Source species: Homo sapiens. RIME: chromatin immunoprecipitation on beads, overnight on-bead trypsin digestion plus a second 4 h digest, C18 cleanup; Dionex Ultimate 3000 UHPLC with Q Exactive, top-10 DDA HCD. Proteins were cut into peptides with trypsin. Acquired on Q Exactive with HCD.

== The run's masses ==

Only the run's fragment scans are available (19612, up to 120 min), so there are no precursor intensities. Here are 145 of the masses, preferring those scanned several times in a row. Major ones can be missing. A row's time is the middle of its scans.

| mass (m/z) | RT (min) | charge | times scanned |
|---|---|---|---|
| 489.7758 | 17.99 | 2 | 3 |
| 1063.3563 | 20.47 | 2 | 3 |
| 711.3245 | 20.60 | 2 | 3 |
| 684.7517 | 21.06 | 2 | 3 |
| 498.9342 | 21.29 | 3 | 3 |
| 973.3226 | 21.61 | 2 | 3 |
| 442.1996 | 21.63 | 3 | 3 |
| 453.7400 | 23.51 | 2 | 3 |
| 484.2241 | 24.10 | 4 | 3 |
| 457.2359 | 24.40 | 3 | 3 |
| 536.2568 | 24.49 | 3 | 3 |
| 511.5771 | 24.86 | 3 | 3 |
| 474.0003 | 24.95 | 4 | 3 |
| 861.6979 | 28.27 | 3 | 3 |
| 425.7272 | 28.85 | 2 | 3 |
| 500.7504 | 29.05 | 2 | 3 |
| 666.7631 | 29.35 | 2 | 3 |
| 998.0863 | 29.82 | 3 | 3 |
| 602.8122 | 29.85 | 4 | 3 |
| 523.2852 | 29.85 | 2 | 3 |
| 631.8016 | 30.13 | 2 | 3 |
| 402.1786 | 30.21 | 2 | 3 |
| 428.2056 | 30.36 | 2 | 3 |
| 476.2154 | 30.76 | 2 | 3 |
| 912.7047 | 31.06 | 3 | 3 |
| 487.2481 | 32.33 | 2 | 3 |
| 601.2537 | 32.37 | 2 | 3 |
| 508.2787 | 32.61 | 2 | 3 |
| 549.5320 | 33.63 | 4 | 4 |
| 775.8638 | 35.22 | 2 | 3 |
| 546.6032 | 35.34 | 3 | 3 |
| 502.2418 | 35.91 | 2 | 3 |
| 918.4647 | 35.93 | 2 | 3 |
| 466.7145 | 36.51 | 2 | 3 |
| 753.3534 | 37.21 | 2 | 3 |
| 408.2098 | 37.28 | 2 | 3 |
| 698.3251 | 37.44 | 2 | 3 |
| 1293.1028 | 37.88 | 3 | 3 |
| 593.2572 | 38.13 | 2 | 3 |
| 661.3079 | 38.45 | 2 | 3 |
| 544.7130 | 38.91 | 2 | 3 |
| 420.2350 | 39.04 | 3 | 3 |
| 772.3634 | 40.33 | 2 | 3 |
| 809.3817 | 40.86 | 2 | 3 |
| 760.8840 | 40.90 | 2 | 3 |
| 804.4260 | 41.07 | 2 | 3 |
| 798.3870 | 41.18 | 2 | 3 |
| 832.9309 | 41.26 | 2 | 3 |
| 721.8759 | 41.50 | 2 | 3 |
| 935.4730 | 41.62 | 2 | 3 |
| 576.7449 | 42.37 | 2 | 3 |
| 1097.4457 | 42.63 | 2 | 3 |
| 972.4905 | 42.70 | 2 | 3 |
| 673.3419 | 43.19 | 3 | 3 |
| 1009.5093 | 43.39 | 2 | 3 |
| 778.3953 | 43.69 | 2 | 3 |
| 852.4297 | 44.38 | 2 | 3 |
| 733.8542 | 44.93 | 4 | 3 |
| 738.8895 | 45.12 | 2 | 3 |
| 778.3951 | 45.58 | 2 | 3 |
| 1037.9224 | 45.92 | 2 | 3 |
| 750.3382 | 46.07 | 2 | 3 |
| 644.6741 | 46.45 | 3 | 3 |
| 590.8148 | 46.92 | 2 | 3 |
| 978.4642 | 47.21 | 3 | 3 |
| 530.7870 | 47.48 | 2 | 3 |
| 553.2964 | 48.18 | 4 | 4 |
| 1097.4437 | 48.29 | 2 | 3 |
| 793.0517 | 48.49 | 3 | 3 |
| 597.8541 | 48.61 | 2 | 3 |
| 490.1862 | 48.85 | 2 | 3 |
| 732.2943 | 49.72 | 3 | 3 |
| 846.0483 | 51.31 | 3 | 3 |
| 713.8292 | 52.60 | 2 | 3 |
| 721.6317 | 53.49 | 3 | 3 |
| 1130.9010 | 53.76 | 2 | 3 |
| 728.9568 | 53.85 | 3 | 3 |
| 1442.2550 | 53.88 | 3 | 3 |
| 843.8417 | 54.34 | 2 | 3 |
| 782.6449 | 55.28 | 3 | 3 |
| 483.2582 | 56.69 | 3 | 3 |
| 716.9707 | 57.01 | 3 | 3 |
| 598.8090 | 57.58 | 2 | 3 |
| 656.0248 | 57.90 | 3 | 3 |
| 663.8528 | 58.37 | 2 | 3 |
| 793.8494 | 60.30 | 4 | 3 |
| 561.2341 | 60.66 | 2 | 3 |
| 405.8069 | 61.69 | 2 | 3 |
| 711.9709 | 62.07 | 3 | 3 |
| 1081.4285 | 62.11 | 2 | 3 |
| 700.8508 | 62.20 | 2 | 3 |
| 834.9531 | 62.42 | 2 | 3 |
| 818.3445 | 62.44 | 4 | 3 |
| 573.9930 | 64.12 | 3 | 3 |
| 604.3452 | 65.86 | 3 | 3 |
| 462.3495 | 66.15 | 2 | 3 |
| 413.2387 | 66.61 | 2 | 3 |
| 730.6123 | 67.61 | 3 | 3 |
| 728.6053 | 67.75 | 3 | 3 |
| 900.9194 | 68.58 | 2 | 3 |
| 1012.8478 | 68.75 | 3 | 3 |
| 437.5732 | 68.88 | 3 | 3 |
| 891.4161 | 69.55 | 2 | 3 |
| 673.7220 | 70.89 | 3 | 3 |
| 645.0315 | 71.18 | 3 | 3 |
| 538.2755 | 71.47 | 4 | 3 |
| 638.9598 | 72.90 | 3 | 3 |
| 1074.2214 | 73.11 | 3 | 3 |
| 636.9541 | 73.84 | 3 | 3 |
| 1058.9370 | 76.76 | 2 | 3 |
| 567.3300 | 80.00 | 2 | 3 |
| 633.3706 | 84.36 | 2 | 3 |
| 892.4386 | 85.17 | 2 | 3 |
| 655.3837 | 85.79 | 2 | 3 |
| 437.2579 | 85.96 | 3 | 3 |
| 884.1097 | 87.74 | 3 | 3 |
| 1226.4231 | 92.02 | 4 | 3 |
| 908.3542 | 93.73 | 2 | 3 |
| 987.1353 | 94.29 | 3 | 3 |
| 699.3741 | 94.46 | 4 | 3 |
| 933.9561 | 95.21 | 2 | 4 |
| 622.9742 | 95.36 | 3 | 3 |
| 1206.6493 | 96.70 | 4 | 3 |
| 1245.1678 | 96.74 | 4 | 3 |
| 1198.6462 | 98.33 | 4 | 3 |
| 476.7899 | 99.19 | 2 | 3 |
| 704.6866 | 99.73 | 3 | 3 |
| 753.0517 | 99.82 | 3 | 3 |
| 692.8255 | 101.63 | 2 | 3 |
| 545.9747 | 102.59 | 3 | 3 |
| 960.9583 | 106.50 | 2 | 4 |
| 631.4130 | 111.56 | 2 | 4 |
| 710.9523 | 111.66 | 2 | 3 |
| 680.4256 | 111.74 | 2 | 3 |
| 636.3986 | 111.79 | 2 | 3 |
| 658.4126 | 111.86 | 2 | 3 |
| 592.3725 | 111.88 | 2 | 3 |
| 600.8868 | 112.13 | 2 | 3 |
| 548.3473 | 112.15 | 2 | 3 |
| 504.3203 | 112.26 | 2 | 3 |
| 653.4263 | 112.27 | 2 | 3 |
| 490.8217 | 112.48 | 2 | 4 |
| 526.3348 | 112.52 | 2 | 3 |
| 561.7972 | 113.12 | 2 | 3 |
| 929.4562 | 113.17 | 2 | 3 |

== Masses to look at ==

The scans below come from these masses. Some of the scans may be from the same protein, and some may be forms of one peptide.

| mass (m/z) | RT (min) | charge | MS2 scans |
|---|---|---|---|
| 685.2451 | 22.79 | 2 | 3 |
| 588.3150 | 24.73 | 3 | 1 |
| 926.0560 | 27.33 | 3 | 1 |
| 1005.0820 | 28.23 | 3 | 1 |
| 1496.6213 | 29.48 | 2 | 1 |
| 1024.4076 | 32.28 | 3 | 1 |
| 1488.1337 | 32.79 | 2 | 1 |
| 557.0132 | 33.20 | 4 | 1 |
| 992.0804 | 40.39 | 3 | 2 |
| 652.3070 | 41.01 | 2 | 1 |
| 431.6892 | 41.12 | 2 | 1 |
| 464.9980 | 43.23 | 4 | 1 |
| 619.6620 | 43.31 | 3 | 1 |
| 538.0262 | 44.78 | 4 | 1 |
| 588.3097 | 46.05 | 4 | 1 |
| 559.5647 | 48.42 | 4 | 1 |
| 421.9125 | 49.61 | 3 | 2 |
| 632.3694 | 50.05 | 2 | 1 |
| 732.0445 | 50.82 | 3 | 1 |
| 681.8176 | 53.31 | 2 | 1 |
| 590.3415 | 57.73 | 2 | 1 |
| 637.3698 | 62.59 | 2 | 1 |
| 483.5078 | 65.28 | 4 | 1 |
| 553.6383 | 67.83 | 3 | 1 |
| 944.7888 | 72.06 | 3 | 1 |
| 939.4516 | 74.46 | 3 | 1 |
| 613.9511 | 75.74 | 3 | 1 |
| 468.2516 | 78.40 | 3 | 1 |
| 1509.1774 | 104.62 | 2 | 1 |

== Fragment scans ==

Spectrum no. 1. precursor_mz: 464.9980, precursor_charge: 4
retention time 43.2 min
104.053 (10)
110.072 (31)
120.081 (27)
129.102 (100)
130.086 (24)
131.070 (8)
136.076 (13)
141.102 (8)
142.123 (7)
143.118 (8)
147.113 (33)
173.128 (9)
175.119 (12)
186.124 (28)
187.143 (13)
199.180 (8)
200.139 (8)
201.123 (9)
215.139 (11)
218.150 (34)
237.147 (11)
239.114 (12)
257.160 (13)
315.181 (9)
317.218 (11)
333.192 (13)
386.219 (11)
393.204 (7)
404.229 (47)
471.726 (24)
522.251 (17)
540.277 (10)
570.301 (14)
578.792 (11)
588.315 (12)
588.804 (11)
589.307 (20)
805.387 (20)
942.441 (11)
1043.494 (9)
Candidates, best first:
1) AGKFPSLLTHNENMVAK | 99%
Source protein: Large ribosomal subunit protein uL1 (RPL10A, P62906)
Matched peaks: y1 (147.113), y2 (218.150), y3 (317.218), y7 (805.387), y8 (942.441), y8^2+ (471.726), y9 (1043.494), y9^2+ (522.251), y10^2+ (578.792), b3 (257.160), b4 (404.229), b6 (588.315), y1-H2O (129.102), y1-NH3 (130.086), y2-H2O (200.139), y2-NH3 (201.123), b3-H2O^2+ (120.081), b4-H2O (386.219), b6-H2O (570.301), GK internal (186.124), LT-CO internal (187.143), LT internal (215.139), TH internal (239.114), GKF internal (333.192), imm M (104.053), imm H (110.072)

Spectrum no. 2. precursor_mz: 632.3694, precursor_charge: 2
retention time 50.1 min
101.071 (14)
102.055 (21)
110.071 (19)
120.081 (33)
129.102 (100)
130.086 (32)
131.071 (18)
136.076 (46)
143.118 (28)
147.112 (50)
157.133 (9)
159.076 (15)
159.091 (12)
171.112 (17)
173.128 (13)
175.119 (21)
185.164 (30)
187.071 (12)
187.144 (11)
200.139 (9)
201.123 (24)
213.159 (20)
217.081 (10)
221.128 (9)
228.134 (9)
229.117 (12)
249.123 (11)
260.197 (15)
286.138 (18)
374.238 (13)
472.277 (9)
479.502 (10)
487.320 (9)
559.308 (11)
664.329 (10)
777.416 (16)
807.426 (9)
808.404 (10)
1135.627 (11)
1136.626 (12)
Candidates, best first:
1) KSDGIYIINLK | 99%
Source protein: Small ribosomal subunit protein uS2 (RPSA, P08865) (or a close relative)
Matched peaks: y1 (147.112), y2 (260.197), y3 (374.238), y4 (487.320), y10 (1135.627), b6 (664.329), b7 (777.416), b10^2+ (559.308), y1-H2O (129.102), y1-NH3 (130.086), DGI internal (286.138), imm Y (136.076), y10 isotope (1136.626)

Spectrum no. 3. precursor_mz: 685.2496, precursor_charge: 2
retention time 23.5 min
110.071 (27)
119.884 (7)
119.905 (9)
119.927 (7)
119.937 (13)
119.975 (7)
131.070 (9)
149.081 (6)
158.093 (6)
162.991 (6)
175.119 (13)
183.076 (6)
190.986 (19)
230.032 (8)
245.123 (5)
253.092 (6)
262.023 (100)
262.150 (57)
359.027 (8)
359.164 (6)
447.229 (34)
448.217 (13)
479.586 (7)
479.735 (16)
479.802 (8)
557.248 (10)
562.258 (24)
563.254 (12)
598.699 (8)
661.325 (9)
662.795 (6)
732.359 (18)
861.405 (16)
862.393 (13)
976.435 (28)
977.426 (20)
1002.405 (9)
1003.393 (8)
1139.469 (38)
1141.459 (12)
Candidates, best first: no confident match

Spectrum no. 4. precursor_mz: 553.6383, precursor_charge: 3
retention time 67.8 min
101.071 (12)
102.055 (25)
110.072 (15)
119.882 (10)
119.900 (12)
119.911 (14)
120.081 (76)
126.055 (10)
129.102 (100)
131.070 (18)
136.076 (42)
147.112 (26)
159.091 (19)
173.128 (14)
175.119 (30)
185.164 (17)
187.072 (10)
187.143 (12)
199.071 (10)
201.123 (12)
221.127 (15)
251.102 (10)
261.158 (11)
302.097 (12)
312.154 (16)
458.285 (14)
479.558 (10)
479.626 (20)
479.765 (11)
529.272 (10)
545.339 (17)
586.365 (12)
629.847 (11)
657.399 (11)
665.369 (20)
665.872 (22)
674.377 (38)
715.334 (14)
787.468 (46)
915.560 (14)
Candidates, best first:
1) ESLADDLKIESLGLR | 99%
Source protein: WD repeat, SAM and U-box domain-containing protein 1 (WDSUB1, Q8N9V3)
Matched peaks: y1 (175.119), y5 (545.339), y6 (674.377), y7 (787.468), y8 (915.560), y8^2+ (458.285), y11^2+ (629.847), y12^2+ (665.369), b2-H2O (199.071), b3-H2O (312.154), a1 (102.055), ADD internal (302.097), y12^2+ isotope (665.872)

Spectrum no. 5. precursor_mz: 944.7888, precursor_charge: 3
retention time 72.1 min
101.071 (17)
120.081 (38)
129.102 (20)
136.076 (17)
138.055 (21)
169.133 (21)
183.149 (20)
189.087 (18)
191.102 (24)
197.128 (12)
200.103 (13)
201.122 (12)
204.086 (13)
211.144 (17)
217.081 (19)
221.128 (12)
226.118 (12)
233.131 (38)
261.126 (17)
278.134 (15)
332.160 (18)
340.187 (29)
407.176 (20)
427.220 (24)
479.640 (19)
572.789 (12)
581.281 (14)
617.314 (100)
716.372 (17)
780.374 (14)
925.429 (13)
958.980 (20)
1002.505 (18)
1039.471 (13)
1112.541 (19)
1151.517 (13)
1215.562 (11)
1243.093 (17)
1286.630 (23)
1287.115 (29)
Candidates, best first:
1) M(+15.99)LSGGFGYSPFLSITDGNMPGTRPASR | 60%
Source protein: Myeloid leukemia factor 2 (MLF2, Q15773), if the peptide is right
Matched peaks: y15^2+ (780.374), y18^2+ (958.980), y19^2+ (1002.505), y21^2+ (1112.541), y24^2+ (1243.093), y25^2+ (1286.630), b2 (261.126), b2-CH4SO (197.128), a2 (233.131), SPF internal (332.160), imm F (120.081), imm Y (136.076)

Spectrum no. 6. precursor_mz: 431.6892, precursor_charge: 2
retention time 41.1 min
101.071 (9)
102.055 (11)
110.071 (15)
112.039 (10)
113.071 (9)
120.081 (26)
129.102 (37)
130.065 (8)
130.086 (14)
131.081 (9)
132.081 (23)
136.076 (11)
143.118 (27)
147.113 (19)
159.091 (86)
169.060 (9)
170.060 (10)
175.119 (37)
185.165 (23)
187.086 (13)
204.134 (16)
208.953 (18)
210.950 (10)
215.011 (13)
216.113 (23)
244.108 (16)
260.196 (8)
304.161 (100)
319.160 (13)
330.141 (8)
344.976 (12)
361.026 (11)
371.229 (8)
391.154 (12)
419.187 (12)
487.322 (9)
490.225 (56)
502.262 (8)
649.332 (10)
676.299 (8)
Candidates, best first:
1) (+42.01)-SGWADER | 99%
Source protein: Serine/arginine-rich splicing factor 9 (SRSF9, Q13242)
Matched peaks: y1 (175.119), y2 (304.161), y3 (419.187), y4 (490.225), y5 (676.299), y5-NH3^2+ (330.141), b2-H2O (169.060), a1 (102.055), GW-CO internal (216.113), GW internal (244.108), imm W (159.091)

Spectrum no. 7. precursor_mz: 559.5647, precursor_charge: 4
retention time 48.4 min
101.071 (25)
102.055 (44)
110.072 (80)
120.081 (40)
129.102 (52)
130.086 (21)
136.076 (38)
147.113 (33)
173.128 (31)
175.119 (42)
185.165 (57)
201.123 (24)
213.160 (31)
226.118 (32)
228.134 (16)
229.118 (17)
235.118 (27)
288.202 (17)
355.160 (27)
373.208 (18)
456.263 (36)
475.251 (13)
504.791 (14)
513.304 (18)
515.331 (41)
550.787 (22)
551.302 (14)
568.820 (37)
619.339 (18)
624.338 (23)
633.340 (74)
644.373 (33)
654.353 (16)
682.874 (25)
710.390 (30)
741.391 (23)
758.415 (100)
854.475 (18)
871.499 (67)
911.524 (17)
Candidates, best first:
1) HPIKHQGLPQEVLNENLLR | 99%
Source protein: Alpha-S1-casein (CSN1S1, P02662, Bos taurus), a common contaminant
Matched peaks: y1 (175.119), y2 (288.202), y4 (515.331), y5 (644.373), y6 (758.415), y7 (871.499), b2 (235.118), b8 (911.524), b8^2+ (456.263), b9^2+ (504.791), b10^2+ (568.820), b11^2+ (633.340), b12^2+ (682.874), y6-NH3 (741.391), y7-NH3 (854.475), y11-NH3^2+ (654.353), b11-H2O^2+ (624.338), VL-CO internal (185.165), EV-CO internal (201.123), VL internal (213.160), PQ internal (226.118), LN internal (228.134), EV internal (229.118), PQE internal (355.160), imm Q (101.071), imm E (102.055), imm H (110.072)

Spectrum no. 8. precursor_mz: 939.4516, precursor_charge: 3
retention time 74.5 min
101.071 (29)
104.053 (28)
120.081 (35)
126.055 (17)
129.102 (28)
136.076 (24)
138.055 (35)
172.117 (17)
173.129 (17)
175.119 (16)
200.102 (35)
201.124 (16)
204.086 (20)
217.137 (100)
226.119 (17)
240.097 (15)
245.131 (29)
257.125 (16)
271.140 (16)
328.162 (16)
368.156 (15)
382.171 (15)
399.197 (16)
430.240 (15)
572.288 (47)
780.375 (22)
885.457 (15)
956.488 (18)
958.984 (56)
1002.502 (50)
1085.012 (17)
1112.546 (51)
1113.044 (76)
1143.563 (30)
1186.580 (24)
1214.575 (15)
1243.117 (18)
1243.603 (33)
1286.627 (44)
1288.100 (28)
Candidates, best first:
1) MLSGGFGYSPFLSITDGNMPGTRPASR | 90%
Source protein: Myeloid leukemia factor 2 (MLF2, Q15773)
Matched peaks: y1 (175.119), y4 (430.240), y11 (1143.563), y11^2+ (572.288), y15^2+ (780.375), y18^2+ (958.984), y19^2+ (1002.502), y21^2+ (1112.546), y23^2+ (1214.575), y24^2+ (1243.117), y25^2+ (1286.627), b2 (245.131), a2 (217.137), LS-CO internal (173.129), LS internal (201.124), imm M (104.053), imm F (120.081), imm Y (136.076), y21^2+ isotope (1113.044)

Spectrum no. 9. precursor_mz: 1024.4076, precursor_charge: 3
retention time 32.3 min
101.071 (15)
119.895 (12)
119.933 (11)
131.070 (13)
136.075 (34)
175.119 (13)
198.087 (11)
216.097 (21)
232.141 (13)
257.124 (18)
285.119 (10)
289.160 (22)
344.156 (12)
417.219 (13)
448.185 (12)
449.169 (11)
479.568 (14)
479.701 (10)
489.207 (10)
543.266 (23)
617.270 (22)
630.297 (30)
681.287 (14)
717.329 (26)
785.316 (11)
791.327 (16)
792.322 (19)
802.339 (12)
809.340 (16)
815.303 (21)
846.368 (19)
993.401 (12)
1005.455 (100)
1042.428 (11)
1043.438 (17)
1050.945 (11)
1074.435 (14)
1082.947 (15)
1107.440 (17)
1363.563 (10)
Candidates, best first:
1) QSSYSQQPYNNQGQQQNM(+15.99)ESSGS(+79.97)QGGR | 80%
2) QSSYSQQPYNNQGQQQNM(+15.99)ESS(+79.97)GSQGGR | 15%
Localization is not certain.
Source protein: TATA-binding protein-associated factor 2N (TAF15, Q92804)
Matched peaks for the leading candidate: y1 (175.119), y2 (232.141), y3 (289.160), y4 (417.219), y8 (815.303), b2 (216.097), b6 (681.287), b7 (809.340), y6-H3PO4 (543.266), y7-H3PO4 (630.297), y8-H3PO4 (717.329), y9-H3PO4 (846.368), y10-H3PO4 (993.401), y11-H3PO4 (1107.440), y13-H3PO4 (1363.563), y20-H3PO4^2+ (1082.947), b2-H2O (198.087), b3-H2O (285.119), b4-H2O (448.185), b4-NH3 (449.169), b7-H2O (791.327), b7-NH3 (792.322), a1 (101.071), QQ internal (257.124), SQQ internal (344.156), PYNN internal (489.207), PYNNQ internal (617.270), imm Y (136.075)

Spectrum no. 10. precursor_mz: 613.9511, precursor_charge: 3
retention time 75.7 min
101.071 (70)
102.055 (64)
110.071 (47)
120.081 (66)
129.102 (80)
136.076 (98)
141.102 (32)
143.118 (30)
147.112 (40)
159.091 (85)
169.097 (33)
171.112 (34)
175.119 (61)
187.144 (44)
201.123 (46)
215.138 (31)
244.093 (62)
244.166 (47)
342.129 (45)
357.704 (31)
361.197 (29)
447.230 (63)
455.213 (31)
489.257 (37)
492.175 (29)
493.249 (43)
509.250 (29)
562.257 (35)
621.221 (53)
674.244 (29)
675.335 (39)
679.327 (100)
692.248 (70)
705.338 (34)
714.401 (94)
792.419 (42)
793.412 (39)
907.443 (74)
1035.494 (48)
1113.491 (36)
Candidates, best first:
1) M(+15.99)TDQEAIQDLW(+3.99)QWR | 85%
Source protein: Nucleophosmin (NPM1, P06748)
Matched peaks: y1 (175.119), y2 (361.197), y3 (489.257), y4 (679.327), y5 (792.419), y6 (907.443), y7 (1035.494), b4 (492.175), b5 (621.221), b6 (692.248), y7-H2O^2+ (509.250), b6-H2O (674.244), imm Q (101.071), imm E (102.055), imm W (159.091)

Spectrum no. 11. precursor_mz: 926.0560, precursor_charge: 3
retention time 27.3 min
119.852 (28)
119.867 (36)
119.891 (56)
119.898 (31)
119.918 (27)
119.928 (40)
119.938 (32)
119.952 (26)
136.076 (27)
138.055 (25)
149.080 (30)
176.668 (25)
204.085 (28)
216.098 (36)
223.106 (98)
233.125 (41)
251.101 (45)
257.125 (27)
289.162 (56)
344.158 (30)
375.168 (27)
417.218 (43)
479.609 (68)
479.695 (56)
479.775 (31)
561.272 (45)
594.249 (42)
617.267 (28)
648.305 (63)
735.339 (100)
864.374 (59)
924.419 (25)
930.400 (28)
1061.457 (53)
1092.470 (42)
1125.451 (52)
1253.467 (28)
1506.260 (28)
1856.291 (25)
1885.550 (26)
Candidates, best first: no peptide assigned

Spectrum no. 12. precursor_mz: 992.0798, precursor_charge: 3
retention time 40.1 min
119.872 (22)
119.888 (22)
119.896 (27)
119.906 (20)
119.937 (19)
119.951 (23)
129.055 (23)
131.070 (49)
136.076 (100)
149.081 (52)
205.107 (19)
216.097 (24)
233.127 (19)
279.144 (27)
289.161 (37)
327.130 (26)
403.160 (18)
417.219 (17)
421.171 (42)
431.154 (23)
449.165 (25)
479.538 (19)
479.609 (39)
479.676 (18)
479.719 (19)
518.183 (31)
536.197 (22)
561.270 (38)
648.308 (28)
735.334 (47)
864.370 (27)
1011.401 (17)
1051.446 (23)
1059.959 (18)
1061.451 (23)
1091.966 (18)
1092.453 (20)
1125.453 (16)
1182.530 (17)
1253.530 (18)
Candidates, best first:
1) (-17.03)-QSSYSQQPYNNQGQQQNM(+15.99)ESSGSQGGR | 90%
Source protein: TATA-binding protein-associated factor 2N (TAF15, Q92804)
Matched peaks: y3 (289.161), y4 (417.219), y6 (561.270), y7 (648.308), y8 (735.334), y9 (864.370), y10 (1011.401), y11 (1125.453), y12 (1253.530), y20^2+ (1091.966), b4 (449.165), b5 (536.197), y11-CH4SO (1061.451), y20-CH4SO^2+ (1059.959), b4-H2O (431.154), b5-H2O (518.183), a4 (421.171), SQ internal (216.097), imm Y (136.076)

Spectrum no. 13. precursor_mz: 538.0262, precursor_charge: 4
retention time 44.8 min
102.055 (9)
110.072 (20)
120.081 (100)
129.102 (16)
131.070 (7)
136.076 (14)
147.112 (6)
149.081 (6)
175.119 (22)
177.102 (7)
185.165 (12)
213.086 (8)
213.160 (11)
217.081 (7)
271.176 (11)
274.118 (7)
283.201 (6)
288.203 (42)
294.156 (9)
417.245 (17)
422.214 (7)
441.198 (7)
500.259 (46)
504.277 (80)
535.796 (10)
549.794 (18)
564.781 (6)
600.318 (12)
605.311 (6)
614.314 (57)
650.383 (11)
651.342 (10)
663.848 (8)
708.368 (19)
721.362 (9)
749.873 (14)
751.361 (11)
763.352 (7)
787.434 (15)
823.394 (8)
Candidates, best first:
1) VGHSIRHPDVEVDGFSELR | 99%
Source protein: Poly [ADP-ribose] polymerase 1 (PARP1, P09874)
Matched peaks: y1 (175.119), y2 (288.203), y3 (417.245), y4 (504.277), y5 (651.342), y6 (708.368), y7 (823.394), b3 (294.156), b7 (787.434), b9^2+ (500.259), b10^2+ (549.794), b11^2+ (614.314), b12^2+ (663.848), b13^2+ (721.362), b14^2+ (749.873), y2-NH3 (271.176), b11-H2O^2+ (605.311), a2 (129.102), PD internal (213.086), SE internal (217.081), PDVE internal (441.198), imm E (102.055), imm H (110.072), imm F (120.081)

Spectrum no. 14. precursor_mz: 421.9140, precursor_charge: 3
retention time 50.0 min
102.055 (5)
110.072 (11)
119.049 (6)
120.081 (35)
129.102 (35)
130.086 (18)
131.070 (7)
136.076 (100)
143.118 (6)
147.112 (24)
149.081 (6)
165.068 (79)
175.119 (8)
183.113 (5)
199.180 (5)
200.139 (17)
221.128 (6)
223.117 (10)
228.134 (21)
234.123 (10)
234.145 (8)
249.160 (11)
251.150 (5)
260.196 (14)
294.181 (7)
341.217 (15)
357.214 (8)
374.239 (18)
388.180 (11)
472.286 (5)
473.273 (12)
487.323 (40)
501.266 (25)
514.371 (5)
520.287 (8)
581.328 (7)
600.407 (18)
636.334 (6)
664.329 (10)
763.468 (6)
The same neutral mass as scan 2, at another charge and at about the same time. Recurring here: scan 2's b6, y1, y2, y3 and y4.
Candidates, best first:
1) KSDGIYIINLK | 99%
Source protein: Small ribosomal subunit protein uS2 (RPSA, P08865) (or a close relative)
Matched peaks: y1 (147.112), y2 (260.196), y3 (374.239), y4 (487.323), y5 (600.407), y6 (763.468), b4 (388.180), b5 (501.266), b6 (664.329), y1-H2O (129.102), y1-NH3 (130.086), y3-NH3 (357.214), a5 (473.273), a6 (636.334), IN-CO internal (200.139), IN internal (228.134), IIN internal (341.217), imm Y (136.076)

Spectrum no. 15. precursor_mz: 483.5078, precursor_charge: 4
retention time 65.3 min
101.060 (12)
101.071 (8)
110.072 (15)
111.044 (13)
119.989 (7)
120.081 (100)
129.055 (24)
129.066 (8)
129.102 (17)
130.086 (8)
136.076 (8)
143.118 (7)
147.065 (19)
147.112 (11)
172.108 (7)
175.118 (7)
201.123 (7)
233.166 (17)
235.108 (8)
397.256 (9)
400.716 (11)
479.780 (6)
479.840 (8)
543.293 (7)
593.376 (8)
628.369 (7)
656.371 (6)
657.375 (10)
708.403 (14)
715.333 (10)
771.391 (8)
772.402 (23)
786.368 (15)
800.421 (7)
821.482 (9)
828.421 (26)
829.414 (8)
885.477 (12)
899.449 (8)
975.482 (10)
Candidates, best first:
1) AGDLRDTGIFLDLM(+15.99)HLK | 99%
Source protein: X-ray repair cross-complementing protein 6 (XRCC6, P12956)
Matched peaks: y1 (147.112), y3 (397.256), y5 (657.375), y6 (772.402), y7 (885.477), b2 (129.066), b8 (786.368), b9 (899.449), y1-H2O (129.102), y1-NH3 (130.086), y5-CH4SO (593.376), y6-CH4SO (708.403), y7-CH4SO (821.482), a2 (101.071), imm H (110.072), imm F (120.081)

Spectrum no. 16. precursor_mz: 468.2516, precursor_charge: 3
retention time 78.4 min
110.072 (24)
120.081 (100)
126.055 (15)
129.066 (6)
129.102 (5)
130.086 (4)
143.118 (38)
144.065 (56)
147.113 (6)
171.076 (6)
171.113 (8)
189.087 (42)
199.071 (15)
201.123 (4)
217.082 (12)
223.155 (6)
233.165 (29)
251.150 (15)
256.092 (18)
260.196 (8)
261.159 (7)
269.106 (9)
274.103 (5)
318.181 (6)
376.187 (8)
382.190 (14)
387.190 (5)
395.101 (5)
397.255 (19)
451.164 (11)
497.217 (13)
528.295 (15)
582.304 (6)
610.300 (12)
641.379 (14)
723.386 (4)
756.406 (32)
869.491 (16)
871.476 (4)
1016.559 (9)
Candidates, best first:
1) DTGIFLDLMHLK | 99%
Source protein: X-ray repair cross-complementing protein 6 (XRCC6, P12956)
Matched peaks: y1 (147.113), y2 (260.196), y3 (397.255), y4 (528.295), y5 (641.379), y6 (756.406), y7 (869.491), y8 (1016.559), b2 (217.082), b3 (274.103), b4 (387.190), y1-H2O (129.102), y1-NH3 (130.086), b2-H2O (199.071), b3-H2O (256.092), a2 (189.087), GI-CO internal (143.118), GI internal (171.113), HL-CO internal (223.155), IF-CO internal (233.165), HL internal (251.150), IF internal (261.159), MH internal (269.106), GIF internal (318.181), FLD internal (376.187), LMH internal (382.190), DLMH internal (497.217), imm H (110.072), imm F (120.081)

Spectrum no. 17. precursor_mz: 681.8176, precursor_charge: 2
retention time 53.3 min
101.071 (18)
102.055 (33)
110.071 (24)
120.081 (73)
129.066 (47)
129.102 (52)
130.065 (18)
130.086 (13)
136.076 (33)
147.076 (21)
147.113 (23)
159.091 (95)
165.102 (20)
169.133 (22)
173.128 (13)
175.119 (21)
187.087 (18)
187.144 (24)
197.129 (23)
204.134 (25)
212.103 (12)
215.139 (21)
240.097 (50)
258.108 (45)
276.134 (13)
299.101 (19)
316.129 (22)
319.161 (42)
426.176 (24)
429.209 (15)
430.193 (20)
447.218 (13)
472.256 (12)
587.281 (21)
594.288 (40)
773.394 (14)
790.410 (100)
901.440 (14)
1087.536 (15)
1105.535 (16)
Candidates, best first:
1) EQWEPVFQN(+0.98)GK | 99%
Source protein: Protein FRG1 (FRG1, Q14331)
Matched peaks: y1 (147.113), y2 (204.134), y3 (319.161), y4 (447.218), y5 (594.288), y7 (790.410), y9 (1105.535), b2 (258.108), y1-H2O (129.102), y1-NH3 (130.086), y4-H2O (429.209), y4-NH3 (430.193), y8-H2O (901.440), b2-H2O (240.097), b3-H2O (426.176), a1 (102.055), PV-CO internal (169.133), PV internal (197.129), FQ internal (276.134), WE internal (316.129), PVFQ internal (472.256), PVFQN(+0.98) internal (587.281), imm Q (101.071), imm F (120.081), imm W (159.091)

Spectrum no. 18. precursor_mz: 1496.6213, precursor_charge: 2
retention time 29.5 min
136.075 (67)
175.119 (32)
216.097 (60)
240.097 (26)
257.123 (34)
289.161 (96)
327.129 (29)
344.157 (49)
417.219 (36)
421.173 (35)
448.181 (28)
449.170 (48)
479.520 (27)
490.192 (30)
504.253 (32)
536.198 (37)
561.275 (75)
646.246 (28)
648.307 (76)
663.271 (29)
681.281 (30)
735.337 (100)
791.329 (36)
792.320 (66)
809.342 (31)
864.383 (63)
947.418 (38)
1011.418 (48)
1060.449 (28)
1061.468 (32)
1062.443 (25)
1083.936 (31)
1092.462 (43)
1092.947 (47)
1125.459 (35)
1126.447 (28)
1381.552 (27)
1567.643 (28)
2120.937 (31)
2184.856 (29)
Candidates, best first:
1) QSSYSQQPYNNQGQ(+0.98)QQNM(+15.99)ESSGSQGGR | 45%
2) QSSYSQQPYNNQGQQQN(+0.98)M(+15.99)ESSGSQGGR | 30%
3) QSSYSQQPYNN(+0.98)QGQQQNM(+15.99)ESSGSQGGR | 5%
4) QSSYSQQPYNNQGQQQ(+0.98)NM(+15.99)ESSGSQGGR | 5%
Localization is not certain.
Source protein: TATA-binding protein-associated factor 2N (TAF15, Q92804)
Matched peaks for the leading candidate: y1 (175.119), y3 (289.161), y4 (417.219), y5 (504.253), y6 (561.275), y7 (648.307), y8 (735.337), y9 (864.383), y10 (1011.418), y11 (1125.459), y15 (1567.643), y20^2+ (1092.462), b2 (216.097), b6 (681.281), b7 (809.342), y10-CH4SO (947.418), y20-CH4SO^2+ (1060.449), y20-NH3^2+ (1083.936), b4-H2O (448.181), b4-NH3 (449.170), b5-NH3 (536.198), b6-H2O (663.271), b7-H2O (791.329), b7-NH3 (792.320), QQ internal (257.123), SQQ internal (344.157), imm Y (136.075)

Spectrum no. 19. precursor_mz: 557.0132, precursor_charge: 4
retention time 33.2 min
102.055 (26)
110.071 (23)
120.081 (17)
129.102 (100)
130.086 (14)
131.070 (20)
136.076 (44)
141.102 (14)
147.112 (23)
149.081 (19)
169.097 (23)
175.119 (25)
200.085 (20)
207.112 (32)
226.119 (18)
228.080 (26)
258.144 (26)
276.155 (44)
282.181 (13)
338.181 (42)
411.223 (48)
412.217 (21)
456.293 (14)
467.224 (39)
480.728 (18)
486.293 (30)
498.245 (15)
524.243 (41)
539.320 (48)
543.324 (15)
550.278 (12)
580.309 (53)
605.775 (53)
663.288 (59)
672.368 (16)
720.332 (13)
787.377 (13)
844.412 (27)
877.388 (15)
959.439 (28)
Candidates, best first:
1) LKTEEGEIDYSAEEGENRR | 90%
Source protein: Heterogeneous nuclear ribonucleoprotein L-like (HNRNPLL, Q8WVV9)
Matched peaks: y1 (175.119), y8^2+ (480.728), y9^2+ (524.243), y10^2+ (605.775), y11^2+ (663.288), y15^2+ (877.388), b7 (787.377), imm E (102.055), imm Y (136.076)
Looks chimeric with: RVSISEGDDKIEYR, 3+, precursor 556.28. Ions: y2 (338.181), b4 (456.293), y3 (467.224), b5 (543.324), y4 (580.309), b6 (672.368), b8 (844.412), b9 (959.439)

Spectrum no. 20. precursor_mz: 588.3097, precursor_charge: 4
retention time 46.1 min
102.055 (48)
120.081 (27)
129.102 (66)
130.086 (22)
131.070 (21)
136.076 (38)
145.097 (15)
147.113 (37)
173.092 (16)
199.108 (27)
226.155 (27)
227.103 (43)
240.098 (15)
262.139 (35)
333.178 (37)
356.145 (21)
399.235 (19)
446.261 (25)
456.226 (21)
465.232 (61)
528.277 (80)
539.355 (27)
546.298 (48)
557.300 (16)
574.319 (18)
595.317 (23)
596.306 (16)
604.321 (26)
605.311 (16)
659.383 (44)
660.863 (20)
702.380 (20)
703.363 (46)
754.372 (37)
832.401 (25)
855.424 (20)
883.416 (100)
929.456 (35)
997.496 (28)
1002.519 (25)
Candidates, best first:
1) RLEEPEEPKVLTPEEQLADK | 99%
Source protein: Eukaryotic translation initiation factor 3 subunit J (EIF3J, O75822)
Matched peaks: y1 (147.113), y2 (262.139), y3 (333.178), y4 (446.261), y5 (574.319), y6 (703.363), y7 (832.401), y8 (929.456), y8^2+ (465.232), b3 (399.235), b4 (528.277), b6 (754.372), b7 (883.416), b10^2+ (604.321), b11^2+ (660.863), y1-H2O (129.102), y1-NH3 (130.086), y8-H2O^2+ (456.226), b10-H2O^2+ (595.317), b12-H2O^2+ (702.380), a7 (855.424), TP internal (199.108), PK internal (226.155), EP internal (227.103), EEP internal (356.145), PKVLT internal (539.355), imm E (102.055)

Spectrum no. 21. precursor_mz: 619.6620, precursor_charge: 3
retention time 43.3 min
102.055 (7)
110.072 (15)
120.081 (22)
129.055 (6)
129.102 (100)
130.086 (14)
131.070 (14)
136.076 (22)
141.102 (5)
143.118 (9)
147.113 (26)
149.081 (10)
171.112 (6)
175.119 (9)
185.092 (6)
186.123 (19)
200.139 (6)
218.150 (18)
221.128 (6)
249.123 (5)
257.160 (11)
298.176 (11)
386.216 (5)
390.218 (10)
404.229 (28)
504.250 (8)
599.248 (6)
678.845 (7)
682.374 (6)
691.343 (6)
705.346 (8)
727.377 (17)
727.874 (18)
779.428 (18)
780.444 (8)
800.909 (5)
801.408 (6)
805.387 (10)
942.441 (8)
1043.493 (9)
The same neutral mass as scan 1, at another charge and at about the same time. Shared peaks include scan 1's b3, b4, y1, y2, y7, y8 and y9.
Candidates, best first:
1) AGKFPSLLTHNENMVAK | 99%
Source protein: Large ribosomal subunit protein uL1 (RPL10A, P62906)
Matched peaks: y1 (147.113), y2 (218.150), y6 (691.343), y7 (805.387), y8 (942.441), y9 (1043.493), y12^2+ (678.845), y13^2+ (727.377), y14^2+ (800.909), b3 (257.160), b4 (404.229), y1-H2O (129.102), y1-NH3 (130.086), y2-H2O (200.139), b3-H2O^2+ (120.081), b4-H2O (386.216), PSL internal (298.176), imm E (102.055), imm H (110.072), y13^2+ isotope (727.874), y14^2+ isotope (801.408)

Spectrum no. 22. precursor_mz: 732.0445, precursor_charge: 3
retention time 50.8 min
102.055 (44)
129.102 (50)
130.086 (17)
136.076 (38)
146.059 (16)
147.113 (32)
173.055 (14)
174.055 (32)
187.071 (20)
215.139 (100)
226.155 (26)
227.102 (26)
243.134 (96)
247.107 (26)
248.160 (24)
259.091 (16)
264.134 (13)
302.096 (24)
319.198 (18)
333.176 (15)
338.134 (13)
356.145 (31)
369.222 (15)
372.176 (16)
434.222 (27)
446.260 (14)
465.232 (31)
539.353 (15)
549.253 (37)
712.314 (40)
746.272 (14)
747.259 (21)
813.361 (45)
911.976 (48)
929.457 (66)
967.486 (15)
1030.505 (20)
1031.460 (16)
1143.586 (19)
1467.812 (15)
Against scan 20, the neutral mass is about 156.10 Da lighter. Shared peaks include scan 20's y1, y3, y4, y8 and y8^2+. Moved by the same mass: scan 20's b3 to 243.134 (b2 here), b4 to 372.176 (b3 here).
Candidates, best first:
1) LEEPEEPKVLTPEEQLADK | 99%
Source protein: Eukaryotic translation initiation factor 3 subunit J (EIF3J, O75822)
Matched peaks: y1 (147.113), y3 (333.176), y4 (446.260), y8 (929.457), y8^2+ (465.232), y9 (1030.505), y10 (1143.586), y13 (1467.812), y16^2+ (911.976), b2 (243.134), b3 (372.176), y1-H2O (129.102), y1-NH3 (130.086), y17-H2O^2+ (967.486), a2 (215.139), AD internal (187.071), PK internal (226.155), EP internal (227.102), EE internal (259.091), EEP-H2O internal (338.134), EEP internal (356.145), PKVLT internal (539.353), imm E (102.055)

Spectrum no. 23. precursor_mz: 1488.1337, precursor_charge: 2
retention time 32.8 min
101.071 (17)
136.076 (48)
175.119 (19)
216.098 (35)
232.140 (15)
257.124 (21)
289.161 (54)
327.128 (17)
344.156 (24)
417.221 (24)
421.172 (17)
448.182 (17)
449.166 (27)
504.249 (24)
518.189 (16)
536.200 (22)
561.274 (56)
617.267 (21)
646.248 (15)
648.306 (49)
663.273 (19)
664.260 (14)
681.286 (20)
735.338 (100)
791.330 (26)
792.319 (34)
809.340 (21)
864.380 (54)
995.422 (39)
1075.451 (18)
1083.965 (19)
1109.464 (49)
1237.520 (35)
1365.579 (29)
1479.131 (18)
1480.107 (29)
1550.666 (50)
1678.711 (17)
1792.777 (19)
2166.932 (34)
Compared with scan 12, this peptide measures about 1.04 Da heavier. Shared peaks include that scan's y3, y4, y6, y7, y8 and y9.
Candidates, best first:
1) QSSYSQQPYNNQGQQQNMESSGSQGGR | 99%
Source protein: TATA-binding protein-associated factor 2N (TAF15, Q92804)
Matched peaks: y1 (175.119), y2 (232.140), y3 (289.161), y4 (417.221), y5 (504.249), y6 (561.274), y7 (648.306), y8 (735.338), y9 (864.380), y10 (995.422), y11 (1109.464), y12 (1237.520), y13 (1365.579), y15 (1550.666), y16 (1678.711), y17 (1792.777), y20 (2166.932), y20^2+ (1083.965), b2 (216.098), b6 (681.286), b7 (809.340), y20-NH3^2+ (1075.451), b4-H2O (448.182), b4-NH3 (449.166), b5-NH3 (536.200), b6-H2O (663.273), b6-NH3 (664.260), b7-H2O (791.330), b7-NH3 (792.319), a1 (101.071), parent-H2O^2+ (1479.131), QQ internal (257.124), SQQ internal (344.156), PYNNQ internal (617.267), imm Y (136.076)

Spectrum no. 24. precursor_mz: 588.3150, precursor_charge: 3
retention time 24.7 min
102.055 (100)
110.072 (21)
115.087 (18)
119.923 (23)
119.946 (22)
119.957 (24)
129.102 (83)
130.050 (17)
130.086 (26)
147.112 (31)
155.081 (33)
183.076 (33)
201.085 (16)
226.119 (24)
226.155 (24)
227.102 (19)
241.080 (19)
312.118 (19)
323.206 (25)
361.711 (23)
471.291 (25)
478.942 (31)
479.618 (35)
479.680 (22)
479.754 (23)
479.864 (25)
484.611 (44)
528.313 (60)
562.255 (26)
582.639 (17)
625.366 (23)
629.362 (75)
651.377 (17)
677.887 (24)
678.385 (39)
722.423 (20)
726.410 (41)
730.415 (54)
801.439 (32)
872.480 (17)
Candidates, best first:
1) (-17.03)-QAEPPKKEAATTGPQVK | 99%
Source protein: Zinc finger CCCH domain-containing protein 18 (ZC3H18, Q86VM9)
Matched peaks: y1 (147.112), y4 (471.291), y5 (528.313), y6 (629.362), y7 (730.415), y8 (801.439), y9 (872.480), y13^2+ (677.887), y14^2+ (726.410), y14^3+ (484.611), b2 (183.076), b3 (312.118), y1-H2O (129.102), y1-NH3 (130.086), a2 (155.081), parent-NH3^3+ (582.639), PPK internal (323.206), PKKEAA internal (625.366), PPKKEA internal (651.377), imm E (102.055), y13^2+ isotope (678.385)

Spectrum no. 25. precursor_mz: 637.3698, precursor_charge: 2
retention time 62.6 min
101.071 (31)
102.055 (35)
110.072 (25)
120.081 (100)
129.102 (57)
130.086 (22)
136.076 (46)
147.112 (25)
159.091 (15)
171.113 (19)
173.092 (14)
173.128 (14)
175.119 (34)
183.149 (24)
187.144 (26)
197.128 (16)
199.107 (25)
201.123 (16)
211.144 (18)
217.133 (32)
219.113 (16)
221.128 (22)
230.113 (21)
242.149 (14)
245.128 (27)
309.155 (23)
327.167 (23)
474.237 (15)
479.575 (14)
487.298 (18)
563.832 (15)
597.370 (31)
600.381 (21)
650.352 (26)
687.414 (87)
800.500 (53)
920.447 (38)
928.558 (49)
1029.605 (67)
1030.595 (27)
Candidates, best first:
1) FPTQISLAQLR | 99%
Source protein: Transcription intermediary factor 1-alpha (TRIM24, O15164)
Matched peaks: y1 (175.119), y4 (487.298), y5 (600.381), y6 (687.414), y7 (800.500), y8 (928.558), y9 (1029.605), y10^2+ (563.832), b2 (245.128), b4 (474.237), a2 (217.133), PT-CO internal (171.113), IS-CO internal (173.128), PT internal (199.107), IS internal (201.123), TQ internal (230.113), QI internal (242.149), PTQ-H2O internal (309.155), PTQ internal (327.167), imm Q (101.071), imm F (120.081)

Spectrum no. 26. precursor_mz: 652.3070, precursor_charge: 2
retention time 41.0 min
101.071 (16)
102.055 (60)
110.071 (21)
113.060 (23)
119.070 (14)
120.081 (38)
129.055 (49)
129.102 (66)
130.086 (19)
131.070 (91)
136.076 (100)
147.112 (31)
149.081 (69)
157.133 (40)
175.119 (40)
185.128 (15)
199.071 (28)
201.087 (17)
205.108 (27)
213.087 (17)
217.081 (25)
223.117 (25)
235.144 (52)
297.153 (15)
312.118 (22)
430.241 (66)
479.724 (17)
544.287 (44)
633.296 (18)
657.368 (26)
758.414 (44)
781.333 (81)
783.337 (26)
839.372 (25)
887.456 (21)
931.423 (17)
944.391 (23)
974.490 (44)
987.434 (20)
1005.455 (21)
Candidates, best first:
1) (+42.01)-ASESETLNPSAR | 99%
Source protein: Lysine-specific demethylase 4A (KDM4A, O75164)
Matched peaks: y1 (175.119), y4 (430.241), y5 (544.287), y6 (657.368), y7 (758.414), y8 (887.456), y9 (974.490), b2 (201.087), b3-H2O (312.118), imm E (102.055)

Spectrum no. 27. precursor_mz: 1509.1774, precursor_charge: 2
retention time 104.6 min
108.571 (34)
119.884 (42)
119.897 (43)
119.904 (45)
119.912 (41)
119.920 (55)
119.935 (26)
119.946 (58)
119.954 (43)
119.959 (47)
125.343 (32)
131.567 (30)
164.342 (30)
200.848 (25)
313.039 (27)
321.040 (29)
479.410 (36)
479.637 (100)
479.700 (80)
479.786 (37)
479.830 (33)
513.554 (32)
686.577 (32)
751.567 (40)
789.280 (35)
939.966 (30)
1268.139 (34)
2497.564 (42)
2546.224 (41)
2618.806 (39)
Candidates, best first: no peptide assigned

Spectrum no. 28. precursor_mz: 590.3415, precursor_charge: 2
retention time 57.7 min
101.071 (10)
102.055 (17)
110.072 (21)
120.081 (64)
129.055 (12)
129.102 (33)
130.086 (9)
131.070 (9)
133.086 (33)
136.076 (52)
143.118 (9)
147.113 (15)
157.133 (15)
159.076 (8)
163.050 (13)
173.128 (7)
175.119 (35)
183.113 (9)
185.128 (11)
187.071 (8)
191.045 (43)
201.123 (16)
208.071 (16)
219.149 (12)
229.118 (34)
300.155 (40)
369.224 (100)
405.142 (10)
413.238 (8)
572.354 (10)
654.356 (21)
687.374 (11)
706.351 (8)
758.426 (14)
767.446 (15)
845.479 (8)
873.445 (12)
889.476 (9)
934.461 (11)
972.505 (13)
Candidates, best first:
1) IDALLAVDPPR | 99%
Source protein: Motor neuron and pancreas homeobox protein 1 (MNX1, P50219)
Matched peaks: y1 (175.119), y3 (369.224), y6 (654.356), y7 (767.446), b2 (229.118), b3 (300.155), b4 (413.238), a2 (201.123)

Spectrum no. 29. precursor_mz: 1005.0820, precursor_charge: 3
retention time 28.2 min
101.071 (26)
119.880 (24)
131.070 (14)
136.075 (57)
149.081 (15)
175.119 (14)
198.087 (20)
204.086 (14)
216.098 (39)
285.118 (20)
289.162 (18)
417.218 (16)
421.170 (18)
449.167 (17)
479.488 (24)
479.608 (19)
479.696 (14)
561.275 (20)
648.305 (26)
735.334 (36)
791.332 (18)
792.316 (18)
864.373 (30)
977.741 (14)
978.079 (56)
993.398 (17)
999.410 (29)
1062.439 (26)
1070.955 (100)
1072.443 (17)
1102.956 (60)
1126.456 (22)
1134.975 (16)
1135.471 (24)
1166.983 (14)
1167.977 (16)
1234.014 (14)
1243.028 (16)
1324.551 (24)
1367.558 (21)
Candidates, best first:
1) QSSYSQQPYNNQGQQQNM(+15.99)ESSGSQGGR, carrying a sodium ion in place of a proton (+21.982 Da) at an undetermined site | 40%
Source protein: TATA-binding protein-associated factor 2N (TAF15, Q92804), if the peptide is right
Matched peaks: y1 (175.119), y3 (289.162), y4 (417.218), y6 (561.275), y7 (648.305), y8 (735.334), y20^2+ (1102.956), y21^2+ (1166.983), b2 (216.098), y20-CH4SO^2+ (1070.955), b2-H2O (198.087), b3-H2O (285.118), b4-NH3 (449.167), b7-H2O (791.332), b7-NH3 (792.316), a1 (101.071), parent-NH3^3+ (999.410), imm Y (136.075)

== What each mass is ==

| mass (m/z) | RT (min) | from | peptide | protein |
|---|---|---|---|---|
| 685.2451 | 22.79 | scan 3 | unknown | - |
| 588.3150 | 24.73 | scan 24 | (-17.03)-QAEPPKKEAATTGPQVK | ZC3H18 |
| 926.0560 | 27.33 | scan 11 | unknown | - |
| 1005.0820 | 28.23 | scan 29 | QSSYSQQPYNNQGQQQNM(+15.99)ESSGSQGGR with a sodium ion in place of a proton (+21.982 Da) (unlocalised) (only a guess) | TAF15, if the peptide is right |
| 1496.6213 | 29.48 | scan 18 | QSSYSQQPYNNQGQ(+0.98)QQNM(+15.99)ESSGSQGGR (site uncertain) | TAF15 |
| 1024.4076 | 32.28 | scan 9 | QSSYSQQPYNNQGQQQNM(+15.99)ESSGS(+79.97)QGGR (site uncertain) | TAF15 |
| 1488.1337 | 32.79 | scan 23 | QSSYSQQPYNNQGQQQNMESSGSQGGR | TAF15 |
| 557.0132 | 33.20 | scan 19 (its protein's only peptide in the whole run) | LKTEEGEIDYSAEEGENRR | HNRNPLL (rests on one peptide) |
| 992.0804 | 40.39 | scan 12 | (-17.03)-QSSYSQQPYNNQGQQQNM(+15.99)ESSGSQGGR | TAF15 |
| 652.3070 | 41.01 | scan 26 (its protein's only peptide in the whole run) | (+42.01)-ASESETLNPSAR | KDM4A (rests on one peptide) |
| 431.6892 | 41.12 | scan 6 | (+42.01)-SGWADER | SRSF9 |
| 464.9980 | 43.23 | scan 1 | AGKFPSLLTHNENMVAK | RPL10A |
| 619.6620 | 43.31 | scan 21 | AGKFPSLLTHNENMVAK | RPL10A |
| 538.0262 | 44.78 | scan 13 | VGHSIRHPDVEVDGFSELR | PARP1 |
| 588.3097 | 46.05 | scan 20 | RLEEPEEPKVLTPEEQLADK | EIF3J |
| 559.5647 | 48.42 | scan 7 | HPIKHQGLPQEVLNENLLR | CSN1S1 of Bos taurus, a contaminant |
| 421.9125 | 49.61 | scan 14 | KSDGIYIINLK | RPSA (or a close relative) |
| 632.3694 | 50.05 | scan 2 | KSDGIYIINLK | RPSA (or a close relative) |
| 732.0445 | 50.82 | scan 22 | LEEPEEPKVLTPEEQLADK | EIF3J |
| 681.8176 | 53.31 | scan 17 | EQWEPVFQN(+0.98)GK | FRG1 |
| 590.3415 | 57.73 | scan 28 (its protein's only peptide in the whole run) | IDALLAVDPPR | MNX1 (rests on one peptide) |
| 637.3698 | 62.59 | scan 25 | FPTQISLAQLR | TRIM24 |
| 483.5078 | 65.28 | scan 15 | AGDLRDTGIFLDLM(+15.99)HLK | XRCC6 |
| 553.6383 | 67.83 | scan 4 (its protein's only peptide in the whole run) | ESLADDLKIESLGLR | WDSUB1 (rests on one peptide) |
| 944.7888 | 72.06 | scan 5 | M(+15.99)LSGGFGYSPFLSITDGNMPGTRPASR (uncertain) | MLF2, if the peptide is right |
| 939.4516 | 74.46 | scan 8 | MLSGGFGYSPFLSITDGNMPGTRPASR | MLF2 |
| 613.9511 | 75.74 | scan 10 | M(+15.99)TDQEAIQDLW(+3.99)QWR | NPM1 |
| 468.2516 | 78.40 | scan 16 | DTGIFLDLMHLK | XRCC6 |
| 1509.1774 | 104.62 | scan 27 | unknown | - |

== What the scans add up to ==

- Scans 15 and 16: 2 peptides of X-ray repair cross-complementing protein 6 (XRCC6, P12956). These scans cover residues 190-206 of its 609 residues.
- Scans 20 and 22: 2 peptides of Eukaryotic translation initiation factor 3 subunit J (EIF3J, O75822). These scans cover residues 98-117 of its 258 residues.